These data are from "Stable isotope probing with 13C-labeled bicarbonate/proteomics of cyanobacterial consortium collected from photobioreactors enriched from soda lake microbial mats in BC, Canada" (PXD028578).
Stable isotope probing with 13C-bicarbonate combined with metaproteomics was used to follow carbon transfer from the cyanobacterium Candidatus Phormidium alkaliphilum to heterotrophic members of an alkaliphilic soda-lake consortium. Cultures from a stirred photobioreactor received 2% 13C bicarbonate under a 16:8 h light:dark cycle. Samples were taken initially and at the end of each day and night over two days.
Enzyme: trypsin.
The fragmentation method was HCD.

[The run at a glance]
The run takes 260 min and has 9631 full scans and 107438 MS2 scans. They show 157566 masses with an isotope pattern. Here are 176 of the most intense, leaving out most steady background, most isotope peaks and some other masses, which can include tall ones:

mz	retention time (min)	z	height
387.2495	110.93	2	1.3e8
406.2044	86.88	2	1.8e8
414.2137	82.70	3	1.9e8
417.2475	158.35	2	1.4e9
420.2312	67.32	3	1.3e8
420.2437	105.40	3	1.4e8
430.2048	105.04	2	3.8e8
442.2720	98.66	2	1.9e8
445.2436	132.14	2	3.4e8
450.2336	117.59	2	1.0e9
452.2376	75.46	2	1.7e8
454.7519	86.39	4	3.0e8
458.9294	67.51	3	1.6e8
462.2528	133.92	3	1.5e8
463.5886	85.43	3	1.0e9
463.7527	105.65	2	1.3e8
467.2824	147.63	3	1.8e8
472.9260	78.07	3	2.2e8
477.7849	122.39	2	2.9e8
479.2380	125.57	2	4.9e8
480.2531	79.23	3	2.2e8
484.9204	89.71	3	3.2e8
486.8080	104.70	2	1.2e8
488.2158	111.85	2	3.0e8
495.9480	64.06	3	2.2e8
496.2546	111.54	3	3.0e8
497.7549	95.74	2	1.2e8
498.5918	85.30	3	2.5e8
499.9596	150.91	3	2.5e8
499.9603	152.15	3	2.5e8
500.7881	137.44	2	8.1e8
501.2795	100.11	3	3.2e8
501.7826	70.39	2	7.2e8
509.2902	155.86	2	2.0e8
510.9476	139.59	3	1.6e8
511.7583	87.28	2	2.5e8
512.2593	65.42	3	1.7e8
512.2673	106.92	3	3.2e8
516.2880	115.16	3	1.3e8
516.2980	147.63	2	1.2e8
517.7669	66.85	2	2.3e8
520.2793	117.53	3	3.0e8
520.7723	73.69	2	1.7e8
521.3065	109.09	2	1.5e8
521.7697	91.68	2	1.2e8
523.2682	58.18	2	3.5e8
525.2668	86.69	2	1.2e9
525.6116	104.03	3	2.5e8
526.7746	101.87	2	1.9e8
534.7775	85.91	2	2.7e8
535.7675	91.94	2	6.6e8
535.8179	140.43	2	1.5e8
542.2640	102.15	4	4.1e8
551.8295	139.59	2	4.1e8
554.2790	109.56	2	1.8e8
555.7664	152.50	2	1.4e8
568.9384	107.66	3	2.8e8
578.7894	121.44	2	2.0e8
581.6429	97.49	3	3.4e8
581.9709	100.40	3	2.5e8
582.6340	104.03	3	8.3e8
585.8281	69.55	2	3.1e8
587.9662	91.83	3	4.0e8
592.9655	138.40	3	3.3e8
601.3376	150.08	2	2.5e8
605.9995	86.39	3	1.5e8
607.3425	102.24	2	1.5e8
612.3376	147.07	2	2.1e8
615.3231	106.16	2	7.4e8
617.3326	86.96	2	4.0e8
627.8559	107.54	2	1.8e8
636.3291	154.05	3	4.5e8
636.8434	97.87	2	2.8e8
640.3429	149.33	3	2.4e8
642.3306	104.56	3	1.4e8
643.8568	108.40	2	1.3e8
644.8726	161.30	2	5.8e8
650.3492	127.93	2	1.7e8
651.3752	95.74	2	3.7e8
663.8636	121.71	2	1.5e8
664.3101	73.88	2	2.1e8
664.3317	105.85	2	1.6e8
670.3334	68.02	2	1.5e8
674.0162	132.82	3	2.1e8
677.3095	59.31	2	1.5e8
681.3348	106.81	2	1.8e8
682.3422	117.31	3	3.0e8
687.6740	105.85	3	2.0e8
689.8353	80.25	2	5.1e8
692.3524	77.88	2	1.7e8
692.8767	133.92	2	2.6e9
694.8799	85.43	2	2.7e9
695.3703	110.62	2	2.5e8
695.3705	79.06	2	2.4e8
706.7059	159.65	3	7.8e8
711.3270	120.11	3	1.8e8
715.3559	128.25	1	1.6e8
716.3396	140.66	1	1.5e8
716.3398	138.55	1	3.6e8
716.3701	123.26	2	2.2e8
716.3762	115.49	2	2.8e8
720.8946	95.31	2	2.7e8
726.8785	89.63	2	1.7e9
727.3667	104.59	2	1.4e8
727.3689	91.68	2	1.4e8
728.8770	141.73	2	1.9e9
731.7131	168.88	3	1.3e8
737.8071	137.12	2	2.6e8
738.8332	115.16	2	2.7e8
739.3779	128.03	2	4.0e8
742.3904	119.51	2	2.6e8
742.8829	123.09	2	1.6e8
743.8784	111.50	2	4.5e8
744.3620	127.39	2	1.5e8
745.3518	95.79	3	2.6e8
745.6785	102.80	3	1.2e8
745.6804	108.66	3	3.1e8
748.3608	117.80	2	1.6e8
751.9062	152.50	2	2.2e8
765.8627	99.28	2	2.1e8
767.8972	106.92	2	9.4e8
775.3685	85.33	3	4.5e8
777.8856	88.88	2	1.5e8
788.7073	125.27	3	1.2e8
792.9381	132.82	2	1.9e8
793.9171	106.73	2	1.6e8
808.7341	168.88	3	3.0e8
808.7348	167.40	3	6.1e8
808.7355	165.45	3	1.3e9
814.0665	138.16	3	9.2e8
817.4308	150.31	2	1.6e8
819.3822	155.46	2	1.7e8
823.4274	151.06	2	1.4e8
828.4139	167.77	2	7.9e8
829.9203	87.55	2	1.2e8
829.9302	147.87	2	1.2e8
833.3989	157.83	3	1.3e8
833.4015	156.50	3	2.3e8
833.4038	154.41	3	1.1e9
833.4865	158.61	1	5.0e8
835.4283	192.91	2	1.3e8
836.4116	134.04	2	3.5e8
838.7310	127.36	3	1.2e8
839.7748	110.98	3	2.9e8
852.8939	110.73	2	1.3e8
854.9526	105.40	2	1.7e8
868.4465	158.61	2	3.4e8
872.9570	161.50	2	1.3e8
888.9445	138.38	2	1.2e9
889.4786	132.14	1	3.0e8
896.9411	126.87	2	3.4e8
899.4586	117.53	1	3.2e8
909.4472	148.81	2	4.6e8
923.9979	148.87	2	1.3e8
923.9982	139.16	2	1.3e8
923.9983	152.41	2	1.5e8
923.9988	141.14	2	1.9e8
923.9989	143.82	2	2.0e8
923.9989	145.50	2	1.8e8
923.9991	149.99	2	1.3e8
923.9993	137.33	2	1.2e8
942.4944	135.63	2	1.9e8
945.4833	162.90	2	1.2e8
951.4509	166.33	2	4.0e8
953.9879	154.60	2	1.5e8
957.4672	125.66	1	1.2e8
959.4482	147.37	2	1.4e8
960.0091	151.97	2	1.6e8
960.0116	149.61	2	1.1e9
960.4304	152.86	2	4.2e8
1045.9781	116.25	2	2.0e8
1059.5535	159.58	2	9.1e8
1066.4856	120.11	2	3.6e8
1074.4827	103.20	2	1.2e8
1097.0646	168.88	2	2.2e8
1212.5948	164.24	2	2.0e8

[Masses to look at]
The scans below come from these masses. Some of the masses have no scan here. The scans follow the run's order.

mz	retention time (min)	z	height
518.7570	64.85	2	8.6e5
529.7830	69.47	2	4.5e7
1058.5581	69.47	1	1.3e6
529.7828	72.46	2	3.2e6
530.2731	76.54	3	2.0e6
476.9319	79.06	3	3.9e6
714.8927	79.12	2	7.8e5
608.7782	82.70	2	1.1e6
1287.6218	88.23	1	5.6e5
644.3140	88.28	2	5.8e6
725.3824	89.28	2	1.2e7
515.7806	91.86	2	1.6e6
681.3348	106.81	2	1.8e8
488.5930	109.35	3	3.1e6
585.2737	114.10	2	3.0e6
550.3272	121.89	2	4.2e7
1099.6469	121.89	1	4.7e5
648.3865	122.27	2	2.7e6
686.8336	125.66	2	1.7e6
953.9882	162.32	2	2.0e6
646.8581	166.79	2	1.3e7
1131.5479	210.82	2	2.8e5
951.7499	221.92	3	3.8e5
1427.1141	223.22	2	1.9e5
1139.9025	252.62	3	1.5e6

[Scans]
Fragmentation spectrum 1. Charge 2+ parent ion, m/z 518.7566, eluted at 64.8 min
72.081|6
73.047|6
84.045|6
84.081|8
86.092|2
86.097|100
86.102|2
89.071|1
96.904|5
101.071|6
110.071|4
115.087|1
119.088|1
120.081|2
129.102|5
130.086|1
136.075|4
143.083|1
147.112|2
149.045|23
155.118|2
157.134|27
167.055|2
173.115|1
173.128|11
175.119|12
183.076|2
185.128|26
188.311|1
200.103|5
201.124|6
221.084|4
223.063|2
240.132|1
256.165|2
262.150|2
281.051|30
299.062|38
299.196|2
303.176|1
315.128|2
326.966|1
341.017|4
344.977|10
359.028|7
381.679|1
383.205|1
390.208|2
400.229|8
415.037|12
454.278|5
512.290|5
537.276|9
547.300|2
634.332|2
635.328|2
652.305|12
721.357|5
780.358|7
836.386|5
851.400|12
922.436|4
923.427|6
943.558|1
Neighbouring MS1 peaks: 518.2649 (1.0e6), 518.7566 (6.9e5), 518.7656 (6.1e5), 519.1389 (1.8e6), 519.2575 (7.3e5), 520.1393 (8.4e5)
Candidate: LSDSSFPQR - 99%
Peaks accounted for: {"L/I immonium": 86.10, "y1+": 175.12, "a2+": 173.13, "y3+": 400.23, "Q-NH3 immonium": 84.05, "y8+": 923.43, "b2+": 201.12, "Q immonium": 101.07, "y7+": 836.39, "y6+": 721.36, "y4+": 547.30, "F immonium": 120.08, "y5+": 634.33, "y3-NH3+": 383.21, "y2+": 303.18}

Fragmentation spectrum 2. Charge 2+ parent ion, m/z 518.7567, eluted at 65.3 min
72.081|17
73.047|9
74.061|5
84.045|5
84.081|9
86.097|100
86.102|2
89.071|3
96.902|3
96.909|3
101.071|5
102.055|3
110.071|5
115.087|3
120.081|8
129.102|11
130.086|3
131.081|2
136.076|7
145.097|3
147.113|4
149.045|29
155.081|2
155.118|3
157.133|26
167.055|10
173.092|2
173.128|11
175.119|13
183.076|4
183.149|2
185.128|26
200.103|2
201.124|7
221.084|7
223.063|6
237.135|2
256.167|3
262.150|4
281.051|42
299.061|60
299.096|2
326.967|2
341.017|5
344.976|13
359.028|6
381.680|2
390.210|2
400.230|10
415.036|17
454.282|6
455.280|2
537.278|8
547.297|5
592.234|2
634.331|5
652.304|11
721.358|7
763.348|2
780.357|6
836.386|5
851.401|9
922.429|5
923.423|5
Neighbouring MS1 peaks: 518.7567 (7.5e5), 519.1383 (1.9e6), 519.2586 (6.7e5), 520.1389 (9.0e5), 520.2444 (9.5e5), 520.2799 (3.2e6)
The same precursor as scan 1. Recurring here: scan 1's b2+, y1+, y3+, y4+, y5+, y6+, y7+ and y8+.
Candidate: LSDSSFPQR - 99%
Peaks accounted for: {"L/I immonium": 86.10, "y1+": 175.12, "a2+": 173.13, "y3+": 400.23, "F immonium": 120.08, "y6+": 721.36, "b2+": 201.12, "y8+": 923.42, "y7+": 836.39, "Q immonium": 101.07, "Q-NH3 immonium": 84.05, "y5+": 634.33, "y4+": 547.30}

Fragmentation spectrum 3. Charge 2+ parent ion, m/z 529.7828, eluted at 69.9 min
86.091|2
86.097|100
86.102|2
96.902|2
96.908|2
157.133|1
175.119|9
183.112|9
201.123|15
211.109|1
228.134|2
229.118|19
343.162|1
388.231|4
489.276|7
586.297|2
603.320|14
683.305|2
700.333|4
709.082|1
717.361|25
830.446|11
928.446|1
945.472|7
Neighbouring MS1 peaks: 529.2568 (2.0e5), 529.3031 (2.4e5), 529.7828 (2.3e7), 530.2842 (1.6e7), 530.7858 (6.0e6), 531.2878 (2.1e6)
Candidate: IDINNTNVR - 99%
Peaks accounted for: {"L/I immonium": 86.10, "y6+": 717.36, "b2+": 229.12, "a2+": 201.12, "y5+": 603.32, "y7+": 830.45, "y1+": 175.12, "y4+": 489.28, "y8+": 945.47, "y6-NH3+": 700.33, "y3+": 388.23, "int IN": 228.13, "y5-NH3+": 586.30, "b2-H2O+": 211.11, "int DIN": 343.16, "y8-NH3+": 928.45}

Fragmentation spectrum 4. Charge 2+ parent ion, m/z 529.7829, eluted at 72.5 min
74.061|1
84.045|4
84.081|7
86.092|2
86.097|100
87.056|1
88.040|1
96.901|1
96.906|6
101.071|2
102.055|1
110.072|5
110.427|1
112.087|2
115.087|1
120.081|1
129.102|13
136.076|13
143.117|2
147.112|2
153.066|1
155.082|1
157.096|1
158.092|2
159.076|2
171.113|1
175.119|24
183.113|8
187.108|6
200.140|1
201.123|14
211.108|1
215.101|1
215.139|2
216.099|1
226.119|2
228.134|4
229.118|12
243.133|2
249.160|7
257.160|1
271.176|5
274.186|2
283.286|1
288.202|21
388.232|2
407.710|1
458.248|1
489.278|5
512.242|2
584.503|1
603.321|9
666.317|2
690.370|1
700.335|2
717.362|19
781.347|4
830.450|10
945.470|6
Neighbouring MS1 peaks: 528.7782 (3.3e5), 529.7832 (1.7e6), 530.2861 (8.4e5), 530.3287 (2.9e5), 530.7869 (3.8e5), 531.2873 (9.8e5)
The same precursor as scan 3, but 3 min later. Shared peaks include that scan's b2+, y1+, y3+, y4+, y5+, y6+, y7+ and y8+.
Candidate: IDINNTNVR - 99%
Peaks accounted for: {"L/I immonium": 86.10, "y1+": 175.12, "y6+": 717.36, "a2+": 201.12, "b2+": 229.12, "y7+": 830.45, "y5+": 603.32, "y8+": 945.47, "y4+": 489.28, "int IN": 228.13, "y1-NH3+": 158.09, "y6-NH3+": 700.34, "y2+": 274.19, "y3+": 388.23, "R-NH3 immonium": 112.09, "y2-NH3+": 257.16, "b2-H2O+": 211.11, "int IN-CO": 200.14, "N immonium": 87.06, "T immonium": 74.06, "D immonium": 88.04, "int NT": 216.10}

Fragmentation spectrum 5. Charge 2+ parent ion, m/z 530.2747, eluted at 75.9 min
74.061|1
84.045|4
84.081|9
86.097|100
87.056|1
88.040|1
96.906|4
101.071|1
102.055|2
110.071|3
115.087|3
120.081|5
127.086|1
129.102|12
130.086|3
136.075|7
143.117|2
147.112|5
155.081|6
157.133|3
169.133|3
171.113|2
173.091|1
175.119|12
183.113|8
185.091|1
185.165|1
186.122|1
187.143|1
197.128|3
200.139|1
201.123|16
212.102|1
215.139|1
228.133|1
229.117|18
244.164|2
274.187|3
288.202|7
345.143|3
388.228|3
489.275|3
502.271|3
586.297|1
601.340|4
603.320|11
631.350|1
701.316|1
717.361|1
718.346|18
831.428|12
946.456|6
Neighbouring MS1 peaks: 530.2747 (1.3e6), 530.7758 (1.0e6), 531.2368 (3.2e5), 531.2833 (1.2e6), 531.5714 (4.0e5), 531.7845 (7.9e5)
Against scan 4, this peptide measures about 0.98 Da heavier. Shared peaks include that scan's b2+, y1+, y2+, y3+, y4+ and y5+. Moved by the same mass: scan 4's y6+ to 718.35, y7+ to 831.43, y8+ to 946.46.
Candidate: IDIN[+0.9840]NTNVR - 98%
Peaks accounted for: {"L/I immonium": 86.10, "b2+": 229.12, "y6+": 718.35, "a2+": 201.12, "y1+": 175.12, "y7+": 831.43, "y5+": 603.32, "y8+": 946.46, "y3+": 388.23, "y4+": 489.28, "y2+": 274.19, "T immonium": 74.06, "N immonium": 87.06, "D immonium": 88.04, "y6-NH3+": 701.32, "y5-NH3+": 586.30}

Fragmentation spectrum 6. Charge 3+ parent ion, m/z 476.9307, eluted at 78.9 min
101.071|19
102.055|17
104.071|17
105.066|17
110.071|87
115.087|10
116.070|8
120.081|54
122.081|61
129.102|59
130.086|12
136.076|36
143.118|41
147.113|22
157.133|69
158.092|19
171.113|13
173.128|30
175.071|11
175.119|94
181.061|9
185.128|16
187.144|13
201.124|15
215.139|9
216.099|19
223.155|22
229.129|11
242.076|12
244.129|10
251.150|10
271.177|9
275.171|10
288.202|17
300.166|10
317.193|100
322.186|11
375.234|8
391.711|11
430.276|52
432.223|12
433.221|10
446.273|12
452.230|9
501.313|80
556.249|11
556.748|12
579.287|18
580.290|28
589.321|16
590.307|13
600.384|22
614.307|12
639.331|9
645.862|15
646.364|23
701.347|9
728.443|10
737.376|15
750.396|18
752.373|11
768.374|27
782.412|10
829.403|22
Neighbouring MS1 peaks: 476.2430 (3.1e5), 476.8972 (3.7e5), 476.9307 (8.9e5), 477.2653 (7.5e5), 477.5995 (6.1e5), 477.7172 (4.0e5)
Candidate: SQDKLEQVAIAAR - 99%
Peaks accounted for: {"y3+": 317.19, "y1+": 175.12, "y5+": 501.31, "y4+": 430.28, "b7+": 829.40, "y6+": 600.38, "y1-NH3+": 158.09, "Q immonium": 101.07, "b2+": 216.10, "E immonium": 102.06, "y2-NH3+": 229.13, "y3-NH3+": 300.17, "y7+": 728.44, "b6+": 701.35}

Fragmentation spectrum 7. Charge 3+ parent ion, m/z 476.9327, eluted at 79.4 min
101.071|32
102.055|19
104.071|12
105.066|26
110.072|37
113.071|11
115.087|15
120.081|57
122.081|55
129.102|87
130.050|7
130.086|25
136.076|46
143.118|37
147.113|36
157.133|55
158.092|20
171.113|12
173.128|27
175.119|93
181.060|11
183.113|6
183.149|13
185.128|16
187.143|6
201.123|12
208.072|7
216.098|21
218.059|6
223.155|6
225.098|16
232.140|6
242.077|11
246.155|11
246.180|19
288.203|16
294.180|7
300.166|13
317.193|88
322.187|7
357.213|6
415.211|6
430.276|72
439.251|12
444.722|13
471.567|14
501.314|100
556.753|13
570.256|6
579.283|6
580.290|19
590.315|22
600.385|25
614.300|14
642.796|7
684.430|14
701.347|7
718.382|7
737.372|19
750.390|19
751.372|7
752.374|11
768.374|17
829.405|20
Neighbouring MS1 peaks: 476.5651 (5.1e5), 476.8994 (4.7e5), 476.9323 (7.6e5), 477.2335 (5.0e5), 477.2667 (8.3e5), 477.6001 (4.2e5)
Same precursor as scan 6. Shared peaks include that scan's b2+, b6+, b7+, y1+, y3+, y4+, y5+ and y6+.
Candidate: SQDKLEQVAIAAR - 99%
Peaks accounted for: {"y5+": 501.31, "y1+": 175.12, "y3+": 317.19, "y4+": 430.28, "Q immonium": 101.07, "y6+": 600.39, "b2+": 216.10, "b7+": 829.41, "y1-NH3+": 158.09, "E immonium": 102.06, "y3-NH3+": 300.17, "y2+": 246.16, "b6+": 701.35, "b7++": 415.21, "int DKL": 357.21}

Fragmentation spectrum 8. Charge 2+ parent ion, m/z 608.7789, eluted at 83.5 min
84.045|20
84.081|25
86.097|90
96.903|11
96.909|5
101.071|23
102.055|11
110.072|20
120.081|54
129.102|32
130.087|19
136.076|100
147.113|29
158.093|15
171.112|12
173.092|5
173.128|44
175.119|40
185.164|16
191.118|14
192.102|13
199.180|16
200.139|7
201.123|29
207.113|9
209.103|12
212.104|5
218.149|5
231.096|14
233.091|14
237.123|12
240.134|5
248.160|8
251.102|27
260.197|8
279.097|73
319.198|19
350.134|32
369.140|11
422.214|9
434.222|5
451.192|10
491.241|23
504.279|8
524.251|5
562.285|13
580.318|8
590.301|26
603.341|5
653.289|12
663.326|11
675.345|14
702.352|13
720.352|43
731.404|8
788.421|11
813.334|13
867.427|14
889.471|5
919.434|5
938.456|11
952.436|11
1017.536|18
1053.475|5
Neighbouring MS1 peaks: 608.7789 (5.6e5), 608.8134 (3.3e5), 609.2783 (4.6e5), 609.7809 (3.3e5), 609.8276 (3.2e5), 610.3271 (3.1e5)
Candidate: YTDAIEYADR - 99%
Peaks accounted for: {"Y immonium": 136.08, "L/I immonium": 86.10, "y1+": 175.12, "int YAD": 350.13, "E-H2O immonium": 84.05, "y1-NH3+": 158.09, "y5+": 653.29, "a2+": 237.12, "E immonium": 102.06, "y8+": 952.44, "y9+": 1053.48, "y4+": 524.25}

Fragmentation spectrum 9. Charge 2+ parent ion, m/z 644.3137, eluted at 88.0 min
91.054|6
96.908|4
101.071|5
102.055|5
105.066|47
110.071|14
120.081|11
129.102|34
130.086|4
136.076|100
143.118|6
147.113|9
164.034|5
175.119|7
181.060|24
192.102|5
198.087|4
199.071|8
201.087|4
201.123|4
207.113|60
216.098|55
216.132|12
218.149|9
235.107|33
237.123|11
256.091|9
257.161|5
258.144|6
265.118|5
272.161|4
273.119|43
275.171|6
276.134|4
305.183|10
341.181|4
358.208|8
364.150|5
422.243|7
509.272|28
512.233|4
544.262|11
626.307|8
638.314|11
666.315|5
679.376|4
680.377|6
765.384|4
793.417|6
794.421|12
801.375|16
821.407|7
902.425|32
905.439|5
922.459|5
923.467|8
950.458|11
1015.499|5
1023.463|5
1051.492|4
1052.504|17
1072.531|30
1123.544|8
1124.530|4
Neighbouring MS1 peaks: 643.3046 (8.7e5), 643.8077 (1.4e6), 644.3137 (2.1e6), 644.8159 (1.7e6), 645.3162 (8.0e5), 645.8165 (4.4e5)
Candidate: SQGLTYESFQK - 99%
Peaks accounted for: {"Y immonium": 136.08, "int SF-CO": 207.11, "b2+": 216.10, "b3+": 273.12, "y1-H2O+": 129.10, "int SF": 235.11, "y7+": 902.43, "y9+": 1072.53, "y4+": 509.27, "y6+": 801.38, "F immonium": 120.08, "y5+": 638.31, "int TY-CO": 237.12, "y1+": 147.11, "b3-NH3+": 256.09, "b2-NH3+": 199.07, "y3+": 422.24, "y2-NH3+": 258.14, "y2+": 275.17, "y2-H2O+": 257.16, "int ESF": 364.15, "Q immonium": 101.07, "E immonium": 102.06, "int TY": 265.12, "b2-H2O+": 198.09, "y1-NH3+": 130.09, "int GLT": 272.16, "int FQ": 276.13}

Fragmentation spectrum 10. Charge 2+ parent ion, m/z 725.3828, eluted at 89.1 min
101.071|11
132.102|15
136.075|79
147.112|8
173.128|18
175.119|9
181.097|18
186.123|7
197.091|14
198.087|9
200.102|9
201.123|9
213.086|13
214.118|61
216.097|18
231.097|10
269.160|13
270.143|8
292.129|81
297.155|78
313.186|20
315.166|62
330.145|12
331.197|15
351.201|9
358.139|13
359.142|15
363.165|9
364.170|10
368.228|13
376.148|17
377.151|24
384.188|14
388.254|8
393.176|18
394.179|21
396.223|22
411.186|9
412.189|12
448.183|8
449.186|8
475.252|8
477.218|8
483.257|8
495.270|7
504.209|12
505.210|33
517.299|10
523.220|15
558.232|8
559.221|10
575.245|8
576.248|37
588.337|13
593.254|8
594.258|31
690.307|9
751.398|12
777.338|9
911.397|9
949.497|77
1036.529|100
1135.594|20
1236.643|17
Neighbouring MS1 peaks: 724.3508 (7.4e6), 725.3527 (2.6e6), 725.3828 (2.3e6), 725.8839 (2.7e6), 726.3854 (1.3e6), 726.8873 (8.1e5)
Candidate: VNTVSPTYAEQIK - 99%
Peaks accounted for: {"y9+": 1036.53, "Y immonium": 136.08, "b3-H2O+": 297.16, "y8+": 949.50, "b3+": 315.17, "b2+": 214.12, "b4-H2O+": 396.22, "y10+": 1135.59, "int NT": 216.10, "int TV-CO": 173.13, "y11+": 1236.64, "b2-NH3+": 197.09, "y5+": 588.34, "y6+": 751.40, "Q immonium": 101.07, "y4+": 517.30, "int NT-H2O": 198.09, "int TV": 201.12, "int PTYAEQ": 690.31, "y1+": 147.11, "y3+": 388.25, "b5-H2O+": 483.26, "y8++": 475.25, "a2+": 186.12}

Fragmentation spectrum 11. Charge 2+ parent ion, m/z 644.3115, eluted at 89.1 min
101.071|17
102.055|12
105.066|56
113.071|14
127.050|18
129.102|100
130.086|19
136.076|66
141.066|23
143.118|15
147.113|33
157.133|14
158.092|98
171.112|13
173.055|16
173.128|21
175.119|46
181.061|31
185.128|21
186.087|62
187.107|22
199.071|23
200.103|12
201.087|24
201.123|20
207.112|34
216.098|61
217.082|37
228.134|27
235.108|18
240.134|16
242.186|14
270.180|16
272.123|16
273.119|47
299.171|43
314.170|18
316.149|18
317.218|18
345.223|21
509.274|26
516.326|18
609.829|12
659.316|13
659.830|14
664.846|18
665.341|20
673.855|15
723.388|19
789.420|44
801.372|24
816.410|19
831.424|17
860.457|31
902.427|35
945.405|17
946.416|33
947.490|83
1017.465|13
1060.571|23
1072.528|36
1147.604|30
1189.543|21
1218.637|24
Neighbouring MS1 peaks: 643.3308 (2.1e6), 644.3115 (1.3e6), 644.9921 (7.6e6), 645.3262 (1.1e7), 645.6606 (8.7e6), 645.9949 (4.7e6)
Same precursor as scan 9. Shared peaks include scan 9's b2+, b3+, y1+, y4+, y6+, y7+ and y9+.
Candidate: SQGLTYESFQK - 99%
Peaks accounted for: {"y1-H2O+": 129.10, "Y immonium": 136.08, "b2+": 216.10, "b3+": 273.12, "int QGL": 299.17, "y9+": 1072.53, "y7+": 902.43, "y1+": 147.11, "y4+": 509.27, "y6+": 801.37, "b2-NH3+": 199.07, "y1-NH3+": 130.09, "Q immonium": 101.07, "E immonium": 102.06}

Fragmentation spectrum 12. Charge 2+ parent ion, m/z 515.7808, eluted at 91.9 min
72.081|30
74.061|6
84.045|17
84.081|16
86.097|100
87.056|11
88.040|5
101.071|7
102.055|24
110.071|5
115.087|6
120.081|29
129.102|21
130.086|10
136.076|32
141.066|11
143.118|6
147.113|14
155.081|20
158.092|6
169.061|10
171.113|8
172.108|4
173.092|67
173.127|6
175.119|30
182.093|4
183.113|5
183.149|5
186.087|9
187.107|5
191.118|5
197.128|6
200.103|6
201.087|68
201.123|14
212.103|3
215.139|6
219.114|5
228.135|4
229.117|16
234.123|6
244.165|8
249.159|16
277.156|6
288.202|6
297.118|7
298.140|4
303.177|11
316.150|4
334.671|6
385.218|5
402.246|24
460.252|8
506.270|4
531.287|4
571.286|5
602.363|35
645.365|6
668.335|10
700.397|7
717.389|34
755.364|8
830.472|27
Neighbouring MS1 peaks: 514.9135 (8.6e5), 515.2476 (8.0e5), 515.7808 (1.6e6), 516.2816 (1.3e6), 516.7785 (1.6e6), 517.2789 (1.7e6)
Candidate: AELDSIVQR - 99%
Peaks accounted for: {"L/I immonium": 86.10, "b2+": 201.09, "a2+": 173.09, "y5+": 602.36, "y6+": 717.39, "y1+": 175.12, "V immonium": 72.08, "y7+": 830.47, "y3+": 402.25, "E immonium": 102.06, "E-H2O immonium": 84.05, "int LD": 229.12, "int SI": 201.12, "y2+": 303.18, "Q immonium": 101.07, "int SI-CO": 173.13, "y1-NH3+": 158.09, "int SI-H2O": 183.11, "y3-NH3+": 385.22, "D immonium": 88.04, "int LDS": 316.15, "int LDS-H2O": 298.14, "int VQ": 228.14}

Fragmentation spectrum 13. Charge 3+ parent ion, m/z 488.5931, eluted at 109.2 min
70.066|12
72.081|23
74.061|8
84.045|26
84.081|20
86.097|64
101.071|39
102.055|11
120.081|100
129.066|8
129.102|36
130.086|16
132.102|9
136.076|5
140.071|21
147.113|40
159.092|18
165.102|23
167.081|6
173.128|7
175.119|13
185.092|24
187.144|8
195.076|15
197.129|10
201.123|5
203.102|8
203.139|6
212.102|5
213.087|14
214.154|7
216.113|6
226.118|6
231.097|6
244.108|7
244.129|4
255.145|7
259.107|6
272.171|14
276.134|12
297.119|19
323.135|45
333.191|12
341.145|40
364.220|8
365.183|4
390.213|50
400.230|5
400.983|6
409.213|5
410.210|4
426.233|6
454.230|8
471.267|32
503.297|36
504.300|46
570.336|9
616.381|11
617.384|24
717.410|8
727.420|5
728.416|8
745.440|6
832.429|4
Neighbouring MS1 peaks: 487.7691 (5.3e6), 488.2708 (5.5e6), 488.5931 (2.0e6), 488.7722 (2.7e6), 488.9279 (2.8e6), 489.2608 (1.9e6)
Candidate: FQLDKDFVAQPR - 99%
Peaks accounted for: {"F immonium": 120.08, "L/I immonium": 86.10, "Q immonium": 101.07, "y4+": 471.27, "Q-NH3 immonium": 84.05, "V immonium": 72.08, "K-NH3 immonium": 84.08, "y2+": 272.17, "y1+": 175.12, "P immonium": 70.07, "b2+": 276.13, "y5+": 570.34, "y6+": 717.41, "y2-NH3+": 255.15, "b2-NH3+": 259.11, "y3+": 400.23, "b6-H2O++": 365.18, "y7+": 832.43}

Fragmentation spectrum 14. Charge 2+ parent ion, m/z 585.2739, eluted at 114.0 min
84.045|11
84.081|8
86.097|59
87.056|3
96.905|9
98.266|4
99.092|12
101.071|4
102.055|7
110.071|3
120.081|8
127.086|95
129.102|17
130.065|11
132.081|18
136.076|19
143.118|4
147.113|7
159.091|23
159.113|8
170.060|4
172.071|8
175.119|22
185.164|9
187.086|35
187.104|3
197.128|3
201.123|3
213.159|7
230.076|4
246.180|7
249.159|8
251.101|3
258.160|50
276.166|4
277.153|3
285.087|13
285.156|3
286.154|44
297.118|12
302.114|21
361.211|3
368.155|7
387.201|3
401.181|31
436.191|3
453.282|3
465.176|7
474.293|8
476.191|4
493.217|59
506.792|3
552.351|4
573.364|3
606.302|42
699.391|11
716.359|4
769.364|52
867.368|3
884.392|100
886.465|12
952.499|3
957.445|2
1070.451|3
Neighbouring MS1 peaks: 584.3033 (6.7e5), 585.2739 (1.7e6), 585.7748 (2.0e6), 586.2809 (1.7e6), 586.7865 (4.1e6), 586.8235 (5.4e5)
Candidate: VWDYLGC[+57.0215]TR - 99%
Peaks accounted for: {"y7+": 884.39, "y4+": 493.22, "L/I immonium": 86.10, "y6+": 769.36, "a2+": 258.16, "b2+": 286.15, "y5+": 606.30, "b3+": 401.18, "W immonium": 159.09, "y1+": 175.12, "int WD": 302.11, "Y immonium": 136.08, "int YL-CO": 249.16, "int WDY": 465.18, "y4-NH3+": 476.19, "y2+": 276.17, "int YL": 277.15, "y7-NH3+": 867.37}

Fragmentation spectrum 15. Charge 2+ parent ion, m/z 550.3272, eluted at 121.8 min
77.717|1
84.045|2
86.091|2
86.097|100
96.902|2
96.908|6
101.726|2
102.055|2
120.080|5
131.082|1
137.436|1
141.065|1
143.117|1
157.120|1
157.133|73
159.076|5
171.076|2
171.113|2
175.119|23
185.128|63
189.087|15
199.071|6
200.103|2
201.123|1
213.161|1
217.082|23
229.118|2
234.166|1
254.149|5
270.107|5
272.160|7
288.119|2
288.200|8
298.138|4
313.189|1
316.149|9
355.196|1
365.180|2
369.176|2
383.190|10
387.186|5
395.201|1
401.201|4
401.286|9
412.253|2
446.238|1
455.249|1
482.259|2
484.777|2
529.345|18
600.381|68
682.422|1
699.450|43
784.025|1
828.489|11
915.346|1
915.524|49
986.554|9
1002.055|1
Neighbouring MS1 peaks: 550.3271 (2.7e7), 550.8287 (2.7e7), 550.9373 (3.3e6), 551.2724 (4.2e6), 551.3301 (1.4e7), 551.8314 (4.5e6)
Candidate: LASEVAQILR - 99%
Peaks accounted for: {"L/I immonium": 86.10, "a2+": 157.13, "y5+": 600.38, "b2+": 185.13, "y8+": 915.52, "y6+": 699.45, "y1+": 175.12, "int SE": 217.08, "y4+": 529.35, "int SE-CO": 189.09, "y7+": 828.49, "b4-H2O+": 383.19, "int SEV": 316.15, "y9+": 986.55, "y3+": 401.29, "y2+": 288.20, "b3+": 272.16, "int SE-H2O": 199.07, "b3-H2O+": 254.15, "int AS": 159.08, "int ASE-H2O": 270.11, "int ASEV": 387.19, "b4+": 401.20, "int SEV-H2O": 298.14, "y9-H2O++": 484.78, "int ASE": 288.12, "b5-H2O+": 482.26, "int EV": 229.12, "int AQ": 200.10, "int VAQI": 412.25, "E-H2O immonium": 84.05, "int VA": 171.11, "E immonium": 102.06, "int AS-CO": 131.08, "int EV-CO": 201.12, "y6-NH3+": 682.42, "int VA-CO": 143.12, "int AS-H2O": 141.07, "int AQI": 313.19}

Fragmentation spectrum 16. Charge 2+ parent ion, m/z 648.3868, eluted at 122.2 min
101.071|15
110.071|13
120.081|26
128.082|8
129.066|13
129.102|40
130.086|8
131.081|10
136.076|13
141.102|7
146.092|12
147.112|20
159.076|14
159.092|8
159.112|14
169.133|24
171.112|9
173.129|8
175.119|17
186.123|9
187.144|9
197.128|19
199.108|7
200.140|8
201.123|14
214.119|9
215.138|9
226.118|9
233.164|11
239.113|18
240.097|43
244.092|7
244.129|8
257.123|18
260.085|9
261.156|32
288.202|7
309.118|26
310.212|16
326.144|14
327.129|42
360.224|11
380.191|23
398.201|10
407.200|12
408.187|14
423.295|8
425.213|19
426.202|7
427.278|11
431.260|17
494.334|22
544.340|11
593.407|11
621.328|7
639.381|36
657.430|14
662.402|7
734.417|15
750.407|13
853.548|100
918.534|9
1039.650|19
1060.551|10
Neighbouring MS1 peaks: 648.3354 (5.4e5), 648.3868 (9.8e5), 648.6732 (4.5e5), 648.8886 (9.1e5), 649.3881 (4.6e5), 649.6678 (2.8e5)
Candidate: QQSVPVILAVNK - 99%
Peaks accounted for: {"y8+": 853.55, "b2-NH3+": 240.10, "b3-NH3+": 327.13, "y1-H2O+": 129.10, "prec-H2O++": 639.38, "y2+": 261.16, "int VP-CO": 169.13, "int PVILA": 494.33, "y1+": 147.11, "b4-H2O+": 425.21, "int VP": 197.13, "y10+": 1039.65, "b2+": 257.12, "b2-H2O+": 239.11, "y4+": 431.26, "int PVI": 310.21, "b7-H2O+": 734.42, "a1+": 101.07, "b3-H2O+": 326.14, "y6+": 657.43, "y5+": 544.34, "y3+": 360.22, "y8++": 427.28, "int AV": 171.11, "int VN": 214.12, "b9-H2O+": 918.53, "int VN-CO": 186.12, "int PVIL": 423.30, "y1-NH3+": 130.09, "y2-NH3+": 244.13, "b4-NH3+": 426.20}

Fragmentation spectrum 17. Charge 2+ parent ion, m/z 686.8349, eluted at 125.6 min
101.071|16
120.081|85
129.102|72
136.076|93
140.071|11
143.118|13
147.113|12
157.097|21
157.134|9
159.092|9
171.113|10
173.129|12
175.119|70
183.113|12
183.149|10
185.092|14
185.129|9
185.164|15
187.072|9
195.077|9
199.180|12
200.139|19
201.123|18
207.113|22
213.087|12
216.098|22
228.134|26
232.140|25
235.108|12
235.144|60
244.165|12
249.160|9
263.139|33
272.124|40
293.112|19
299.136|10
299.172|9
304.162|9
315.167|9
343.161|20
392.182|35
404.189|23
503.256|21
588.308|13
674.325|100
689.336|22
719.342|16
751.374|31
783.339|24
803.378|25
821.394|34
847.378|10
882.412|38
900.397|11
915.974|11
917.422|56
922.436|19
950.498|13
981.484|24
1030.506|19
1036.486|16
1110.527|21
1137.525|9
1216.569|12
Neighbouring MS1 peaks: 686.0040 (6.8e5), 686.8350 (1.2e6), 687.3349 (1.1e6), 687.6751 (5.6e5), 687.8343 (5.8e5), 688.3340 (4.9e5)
Candidate: VYEVMYQLDGR - 99%
Peaks accounted for: {"Y immonium": 136.08, "y1+": 175.12, "a2+": 235.14, "y7+": 882.41, "b3+": 392.18, "b2+": 263.14, "y6+": 751.37, "y2+": 232.14, "y8+": 981.48, "y9+": 1110.53, "Q immonium": 101.07, "y5+": 588.31}
Likely also present: FSTNTFPSWER [z=2] - b2+ 235.11, y2+ 304.16, y5+ 674.33, y6+ 821.39, y7+ 922.44, y8+ 1036.49

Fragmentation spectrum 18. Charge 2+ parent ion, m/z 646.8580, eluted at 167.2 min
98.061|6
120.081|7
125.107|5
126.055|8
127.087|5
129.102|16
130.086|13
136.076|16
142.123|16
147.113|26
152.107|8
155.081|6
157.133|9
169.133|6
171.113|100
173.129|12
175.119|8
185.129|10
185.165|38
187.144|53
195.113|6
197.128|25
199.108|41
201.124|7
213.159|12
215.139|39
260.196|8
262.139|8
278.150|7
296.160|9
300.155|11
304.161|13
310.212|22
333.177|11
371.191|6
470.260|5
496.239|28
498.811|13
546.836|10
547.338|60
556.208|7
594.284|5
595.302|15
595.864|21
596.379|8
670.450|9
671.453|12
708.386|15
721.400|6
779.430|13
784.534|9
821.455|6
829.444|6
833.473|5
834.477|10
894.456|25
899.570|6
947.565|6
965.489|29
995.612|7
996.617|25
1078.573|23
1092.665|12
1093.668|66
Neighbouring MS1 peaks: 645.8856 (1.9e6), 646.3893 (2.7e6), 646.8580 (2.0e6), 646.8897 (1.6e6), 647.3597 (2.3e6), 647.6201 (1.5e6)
Candidate: LTLADALVYADK - 99%
Peaks accounted for: {"a2+": 187.14, "b2+": 215.14, "y9+": 965.49, "y4+": 496.24, "y1+": 147.11, "y8+": 894.46, "b2-H2O+": 197.13, "y10+": 1078.57, "b3-H2O+": 310.21, "y1-H2O+": 129.10, "Y immonium": 136.08, "y6+": 708.39, "y5+": 595.30, "y7+": 779.43, "y1-NH3+": 130.09, "int LAD": 300.16, "y3+": 333.18, "y2+": 262.14, "int LADA": 371.19}
Likely also present: TPPPDLPSLLLK [z=2] - b2+ 199.11, y2+ 260.20, b3+ 296.16, y6+ 670.45, y9+ 995.61, y10+ 1092.67

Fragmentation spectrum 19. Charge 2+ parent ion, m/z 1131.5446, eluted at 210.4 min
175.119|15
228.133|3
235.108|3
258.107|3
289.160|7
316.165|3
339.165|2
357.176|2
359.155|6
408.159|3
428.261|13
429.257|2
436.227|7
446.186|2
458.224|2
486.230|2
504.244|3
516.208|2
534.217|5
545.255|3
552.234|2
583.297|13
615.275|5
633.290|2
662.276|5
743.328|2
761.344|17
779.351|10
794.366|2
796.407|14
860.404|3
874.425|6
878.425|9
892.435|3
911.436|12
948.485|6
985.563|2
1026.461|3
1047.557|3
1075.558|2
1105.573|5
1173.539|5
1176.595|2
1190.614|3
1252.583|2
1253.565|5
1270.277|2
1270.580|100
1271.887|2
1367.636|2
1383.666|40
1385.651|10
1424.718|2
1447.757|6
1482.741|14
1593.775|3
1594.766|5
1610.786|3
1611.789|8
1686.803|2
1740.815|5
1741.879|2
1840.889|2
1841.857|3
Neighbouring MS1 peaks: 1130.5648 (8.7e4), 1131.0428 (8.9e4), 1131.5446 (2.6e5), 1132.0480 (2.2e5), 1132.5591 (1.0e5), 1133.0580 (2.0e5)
Candidate: VSFSTEQVLPFDDNVFFNR as its M+1 isotope - 99%
Peaks accounted for: {"y10+": 1270.58, "y11+": 1383.67, "b7-H2O+": 761.34, "y1+": 175.12, "y6+": 796.41, "y12+": 1482.74, "y4+": 583.30, "y7+": 911.44, "b7+": 779.35, "b8+": 878.43, "y13+ iso1": 1611.79, "y3+": 436.23, "y2+": 289.16, "int TEQ": 359.16, "y9+": 1173.54, "y10-NH3+": 1253.57, "y13-NH3+ iso1": 1594.77, "b3-H2O+": 316.17, "b8-H2O+": 860.40, "y13+": 1610.79, "int EQ": 258.11, "b5-H2O+": 504.24, "y13-NH3+": 1593.78, "int QV": 228.13, "y8+": 1026.46, "int SF": 235.11, "int STEQ": 446.19, "int EQV-H2O": 339.17, "y15+": 1840.89, "y10-H2O+": 1252.58, "int TEQV": 458.22, "int EQV": 357.18, "b6-H2O+": 633.29}

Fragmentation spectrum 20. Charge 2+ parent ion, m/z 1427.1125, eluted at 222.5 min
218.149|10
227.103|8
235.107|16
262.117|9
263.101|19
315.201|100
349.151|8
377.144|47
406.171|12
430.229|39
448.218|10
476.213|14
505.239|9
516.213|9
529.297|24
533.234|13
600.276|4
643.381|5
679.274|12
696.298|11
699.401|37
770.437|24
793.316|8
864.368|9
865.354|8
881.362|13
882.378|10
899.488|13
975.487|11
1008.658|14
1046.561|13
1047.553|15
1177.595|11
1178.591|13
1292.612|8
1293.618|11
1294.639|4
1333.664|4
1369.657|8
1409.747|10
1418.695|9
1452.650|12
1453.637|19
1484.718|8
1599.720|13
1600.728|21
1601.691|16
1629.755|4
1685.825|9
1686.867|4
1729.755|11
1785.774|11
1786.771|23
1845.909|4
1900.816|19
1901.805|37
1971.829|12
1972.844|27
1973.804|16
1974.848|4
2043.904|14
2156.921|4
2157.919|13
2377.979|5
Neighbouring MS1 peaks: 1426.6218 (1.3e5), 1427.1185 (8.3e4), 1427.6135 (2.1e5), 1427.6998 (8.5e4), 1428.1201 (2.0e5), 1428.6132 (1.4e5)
Candidate: DFNVGYNAANGEFC[+57.0215]DM[+15.9949]FDAGIVDPAK - 99%
Peaks accounted for: {"y3+": 315.20, "b3+": 377.14, "y4+": 430.23, "y7+": 699.40, "y17+": 1901.81, "y18+": 1972.84, "y5+": 529.30, "y8+": 770.44, "b2+": 263.10, "a2+": 235.11, "y14+": 1601.69, "b4+": 476.21, "y20+": 2157.92, "b5+": 533.23, "b6-NH3+": 679.27, "int GYNA": 406.17, "b6+": 696.30, "a4+": 448.22, "y2+": 218.15, "a5+": 505.24, "b5-NH3+": 516.21, "int FN": 262.12, "b7-NH3+": 793.32, "a3+": 349.15, "y22+": 2377.98}

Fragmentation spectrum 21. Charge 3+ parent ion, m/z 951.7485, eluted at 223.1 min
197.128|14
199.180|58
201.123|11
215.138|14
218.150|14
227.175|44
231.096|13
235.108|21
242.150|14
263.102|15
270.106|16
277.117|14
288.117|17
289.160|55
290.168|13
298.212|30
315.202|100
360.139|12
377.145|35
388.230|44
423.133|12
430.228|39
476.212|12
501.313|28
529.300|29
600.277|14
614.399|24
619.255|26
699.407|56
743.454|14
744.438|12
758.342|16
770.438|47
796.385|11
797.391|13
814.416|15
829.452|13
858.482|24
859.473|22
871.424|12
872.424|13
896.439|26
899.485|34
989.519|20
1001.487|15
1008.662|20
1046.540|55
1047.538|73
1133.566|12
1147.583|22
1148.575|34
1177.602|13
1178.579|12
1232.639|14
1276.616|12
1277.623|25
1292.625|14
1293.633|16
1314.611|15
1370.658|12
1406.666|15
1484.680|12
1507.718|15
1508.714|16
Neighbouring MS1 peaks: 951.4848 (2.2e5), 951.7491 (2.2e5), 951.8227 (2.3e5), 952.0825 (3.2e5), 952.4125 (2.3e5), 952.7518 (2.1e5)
The same neutral mass as scan 20, in a different charge state. Shared peaks include that scan's b3+, b4+, y2+, y3+, y4+, y5+, y7+ and y8+.
Candidate: DFNVGYNAANGEFC[+57.0215]DM[+15.9949]FDAGIVDPAK - 90%
Peaks accounted for: {"y3+": 315.20, "y7+": 699.41, "y8+": 770.44, "y4+": 430.23, "b3+": 377.15, "y5+": 529.30, "a2+": 235.11, "b2+": 263.10, "int AGI": 242.15, "y2+": 218.15, "b4+": 476.21, "int FC[+57.0215]D": 423.13, "y2-NH3+": 201.12}

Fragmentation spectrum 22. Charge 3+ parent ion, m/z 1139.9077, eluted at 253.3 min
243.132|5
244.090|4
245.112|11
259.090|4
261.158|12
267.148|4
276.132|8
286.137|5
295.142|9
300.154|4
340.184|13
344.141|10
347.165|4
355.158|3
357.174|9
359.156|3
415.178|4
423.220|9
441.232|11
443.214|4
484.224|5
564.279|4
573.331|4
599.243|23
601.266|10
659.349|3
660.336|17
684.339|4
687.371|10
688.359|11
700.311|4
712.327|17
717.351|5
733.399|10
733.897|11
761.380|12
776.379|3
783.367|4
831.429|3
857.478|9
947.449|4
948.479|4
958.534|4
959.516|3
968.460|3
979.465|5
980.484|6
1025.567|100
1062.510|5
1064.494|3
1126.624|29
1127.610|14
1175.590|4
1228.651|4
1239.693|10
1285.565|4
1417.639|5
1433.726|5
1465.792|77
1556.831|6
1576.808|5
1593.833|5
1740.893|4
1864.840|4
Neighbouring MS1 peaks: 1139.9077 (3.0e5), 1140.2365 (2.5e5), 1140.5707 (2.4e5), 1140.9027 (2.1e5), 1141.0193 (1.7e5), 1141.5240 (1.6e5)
Candidate: DLDANSGSSQFFFFLFQPELTPAGLNLLDGR as its M+1 isotope - 85% or DLDAN[+0.9840]SGSSQFFFFLFQPELTPAGLNLLDGR - 5%
A deamidated peptide is hard to tell from a heavier isotope of the unmodified one.
Peaks accounted for (best match): {"y10+": 1025.57, "y14+": 1465.79, "y11+": 1126.62, "int PEL": 340.18, "int FL": 261.16, "int PELT": 441.23, "y14++ iso1": 733.90, "y12+": 1239.69, "b3+": 344.14, "y6+": 687.37, "y14++": 733.40, "int FF": 295.14, "y8+": 857.48, "int QF": 276.13, "int LDG": 286.14, "int EL": 243.13, "y15-NH3+": 1576.81, "y15+": 1593.83, "y5+": 573.33, "y3+": 347.17, "b4+": 415.18, "int LDA": 300.15, "int FF-CO": 267.15, "int QPE": 355.16}

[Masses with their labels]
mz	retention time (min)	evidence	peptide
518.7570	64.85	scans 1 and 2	LSDSSFPQR
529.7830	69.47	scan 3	IDINNTNVR
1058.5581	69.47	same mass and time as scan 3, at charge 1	IDINNTNVR
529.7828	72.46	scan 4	IDINNTNVR
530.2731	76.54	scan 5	IDIN[+0.9840]NTNVR
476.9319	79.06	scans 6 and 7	SQDKLEQVAIAAR
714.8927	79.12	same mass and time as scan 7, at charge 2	SQDKLEQVAIAAR
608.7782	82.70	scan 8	YTDAIEYADR
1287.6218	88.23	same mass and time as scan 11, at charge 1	SQGLTYESFQK
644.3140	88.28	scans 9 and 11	SQGLTYESFQK
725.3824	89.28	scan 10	VNTVSPTYAEQIK
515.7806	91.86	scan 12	AELDSIVQR
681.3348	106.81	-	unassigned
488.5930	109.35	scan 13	FQLDKDFVAQPR
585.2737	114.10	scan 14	VWDYLGC[+57.0215]TR
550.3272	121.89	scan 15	LASEVAQILR
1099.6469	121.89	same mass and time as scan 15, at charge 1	LASEVAQILR
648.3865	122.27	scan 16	QQSVPVILAVNK
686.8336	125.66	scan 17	VYEVMYQLDGR
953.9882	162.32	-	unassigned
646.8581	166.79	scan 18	LTLADALVYADK
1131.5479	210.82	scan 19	VSFSTEQVLPFDDNVFFNR as its M+1 isotope
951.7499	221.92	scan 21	DFNVGYNAANGEFC[+57.0215]DM[+15.9949]FDAGIVDPAK
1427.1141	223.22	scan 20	DFNVGYNAANGEFC[+57.0215]DM[+15.9949]FDAGIVDPAK
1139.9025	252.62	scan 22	DLDANSGSSQFFFFLFQPELTPAGLNLLDGR as its M+1 isotope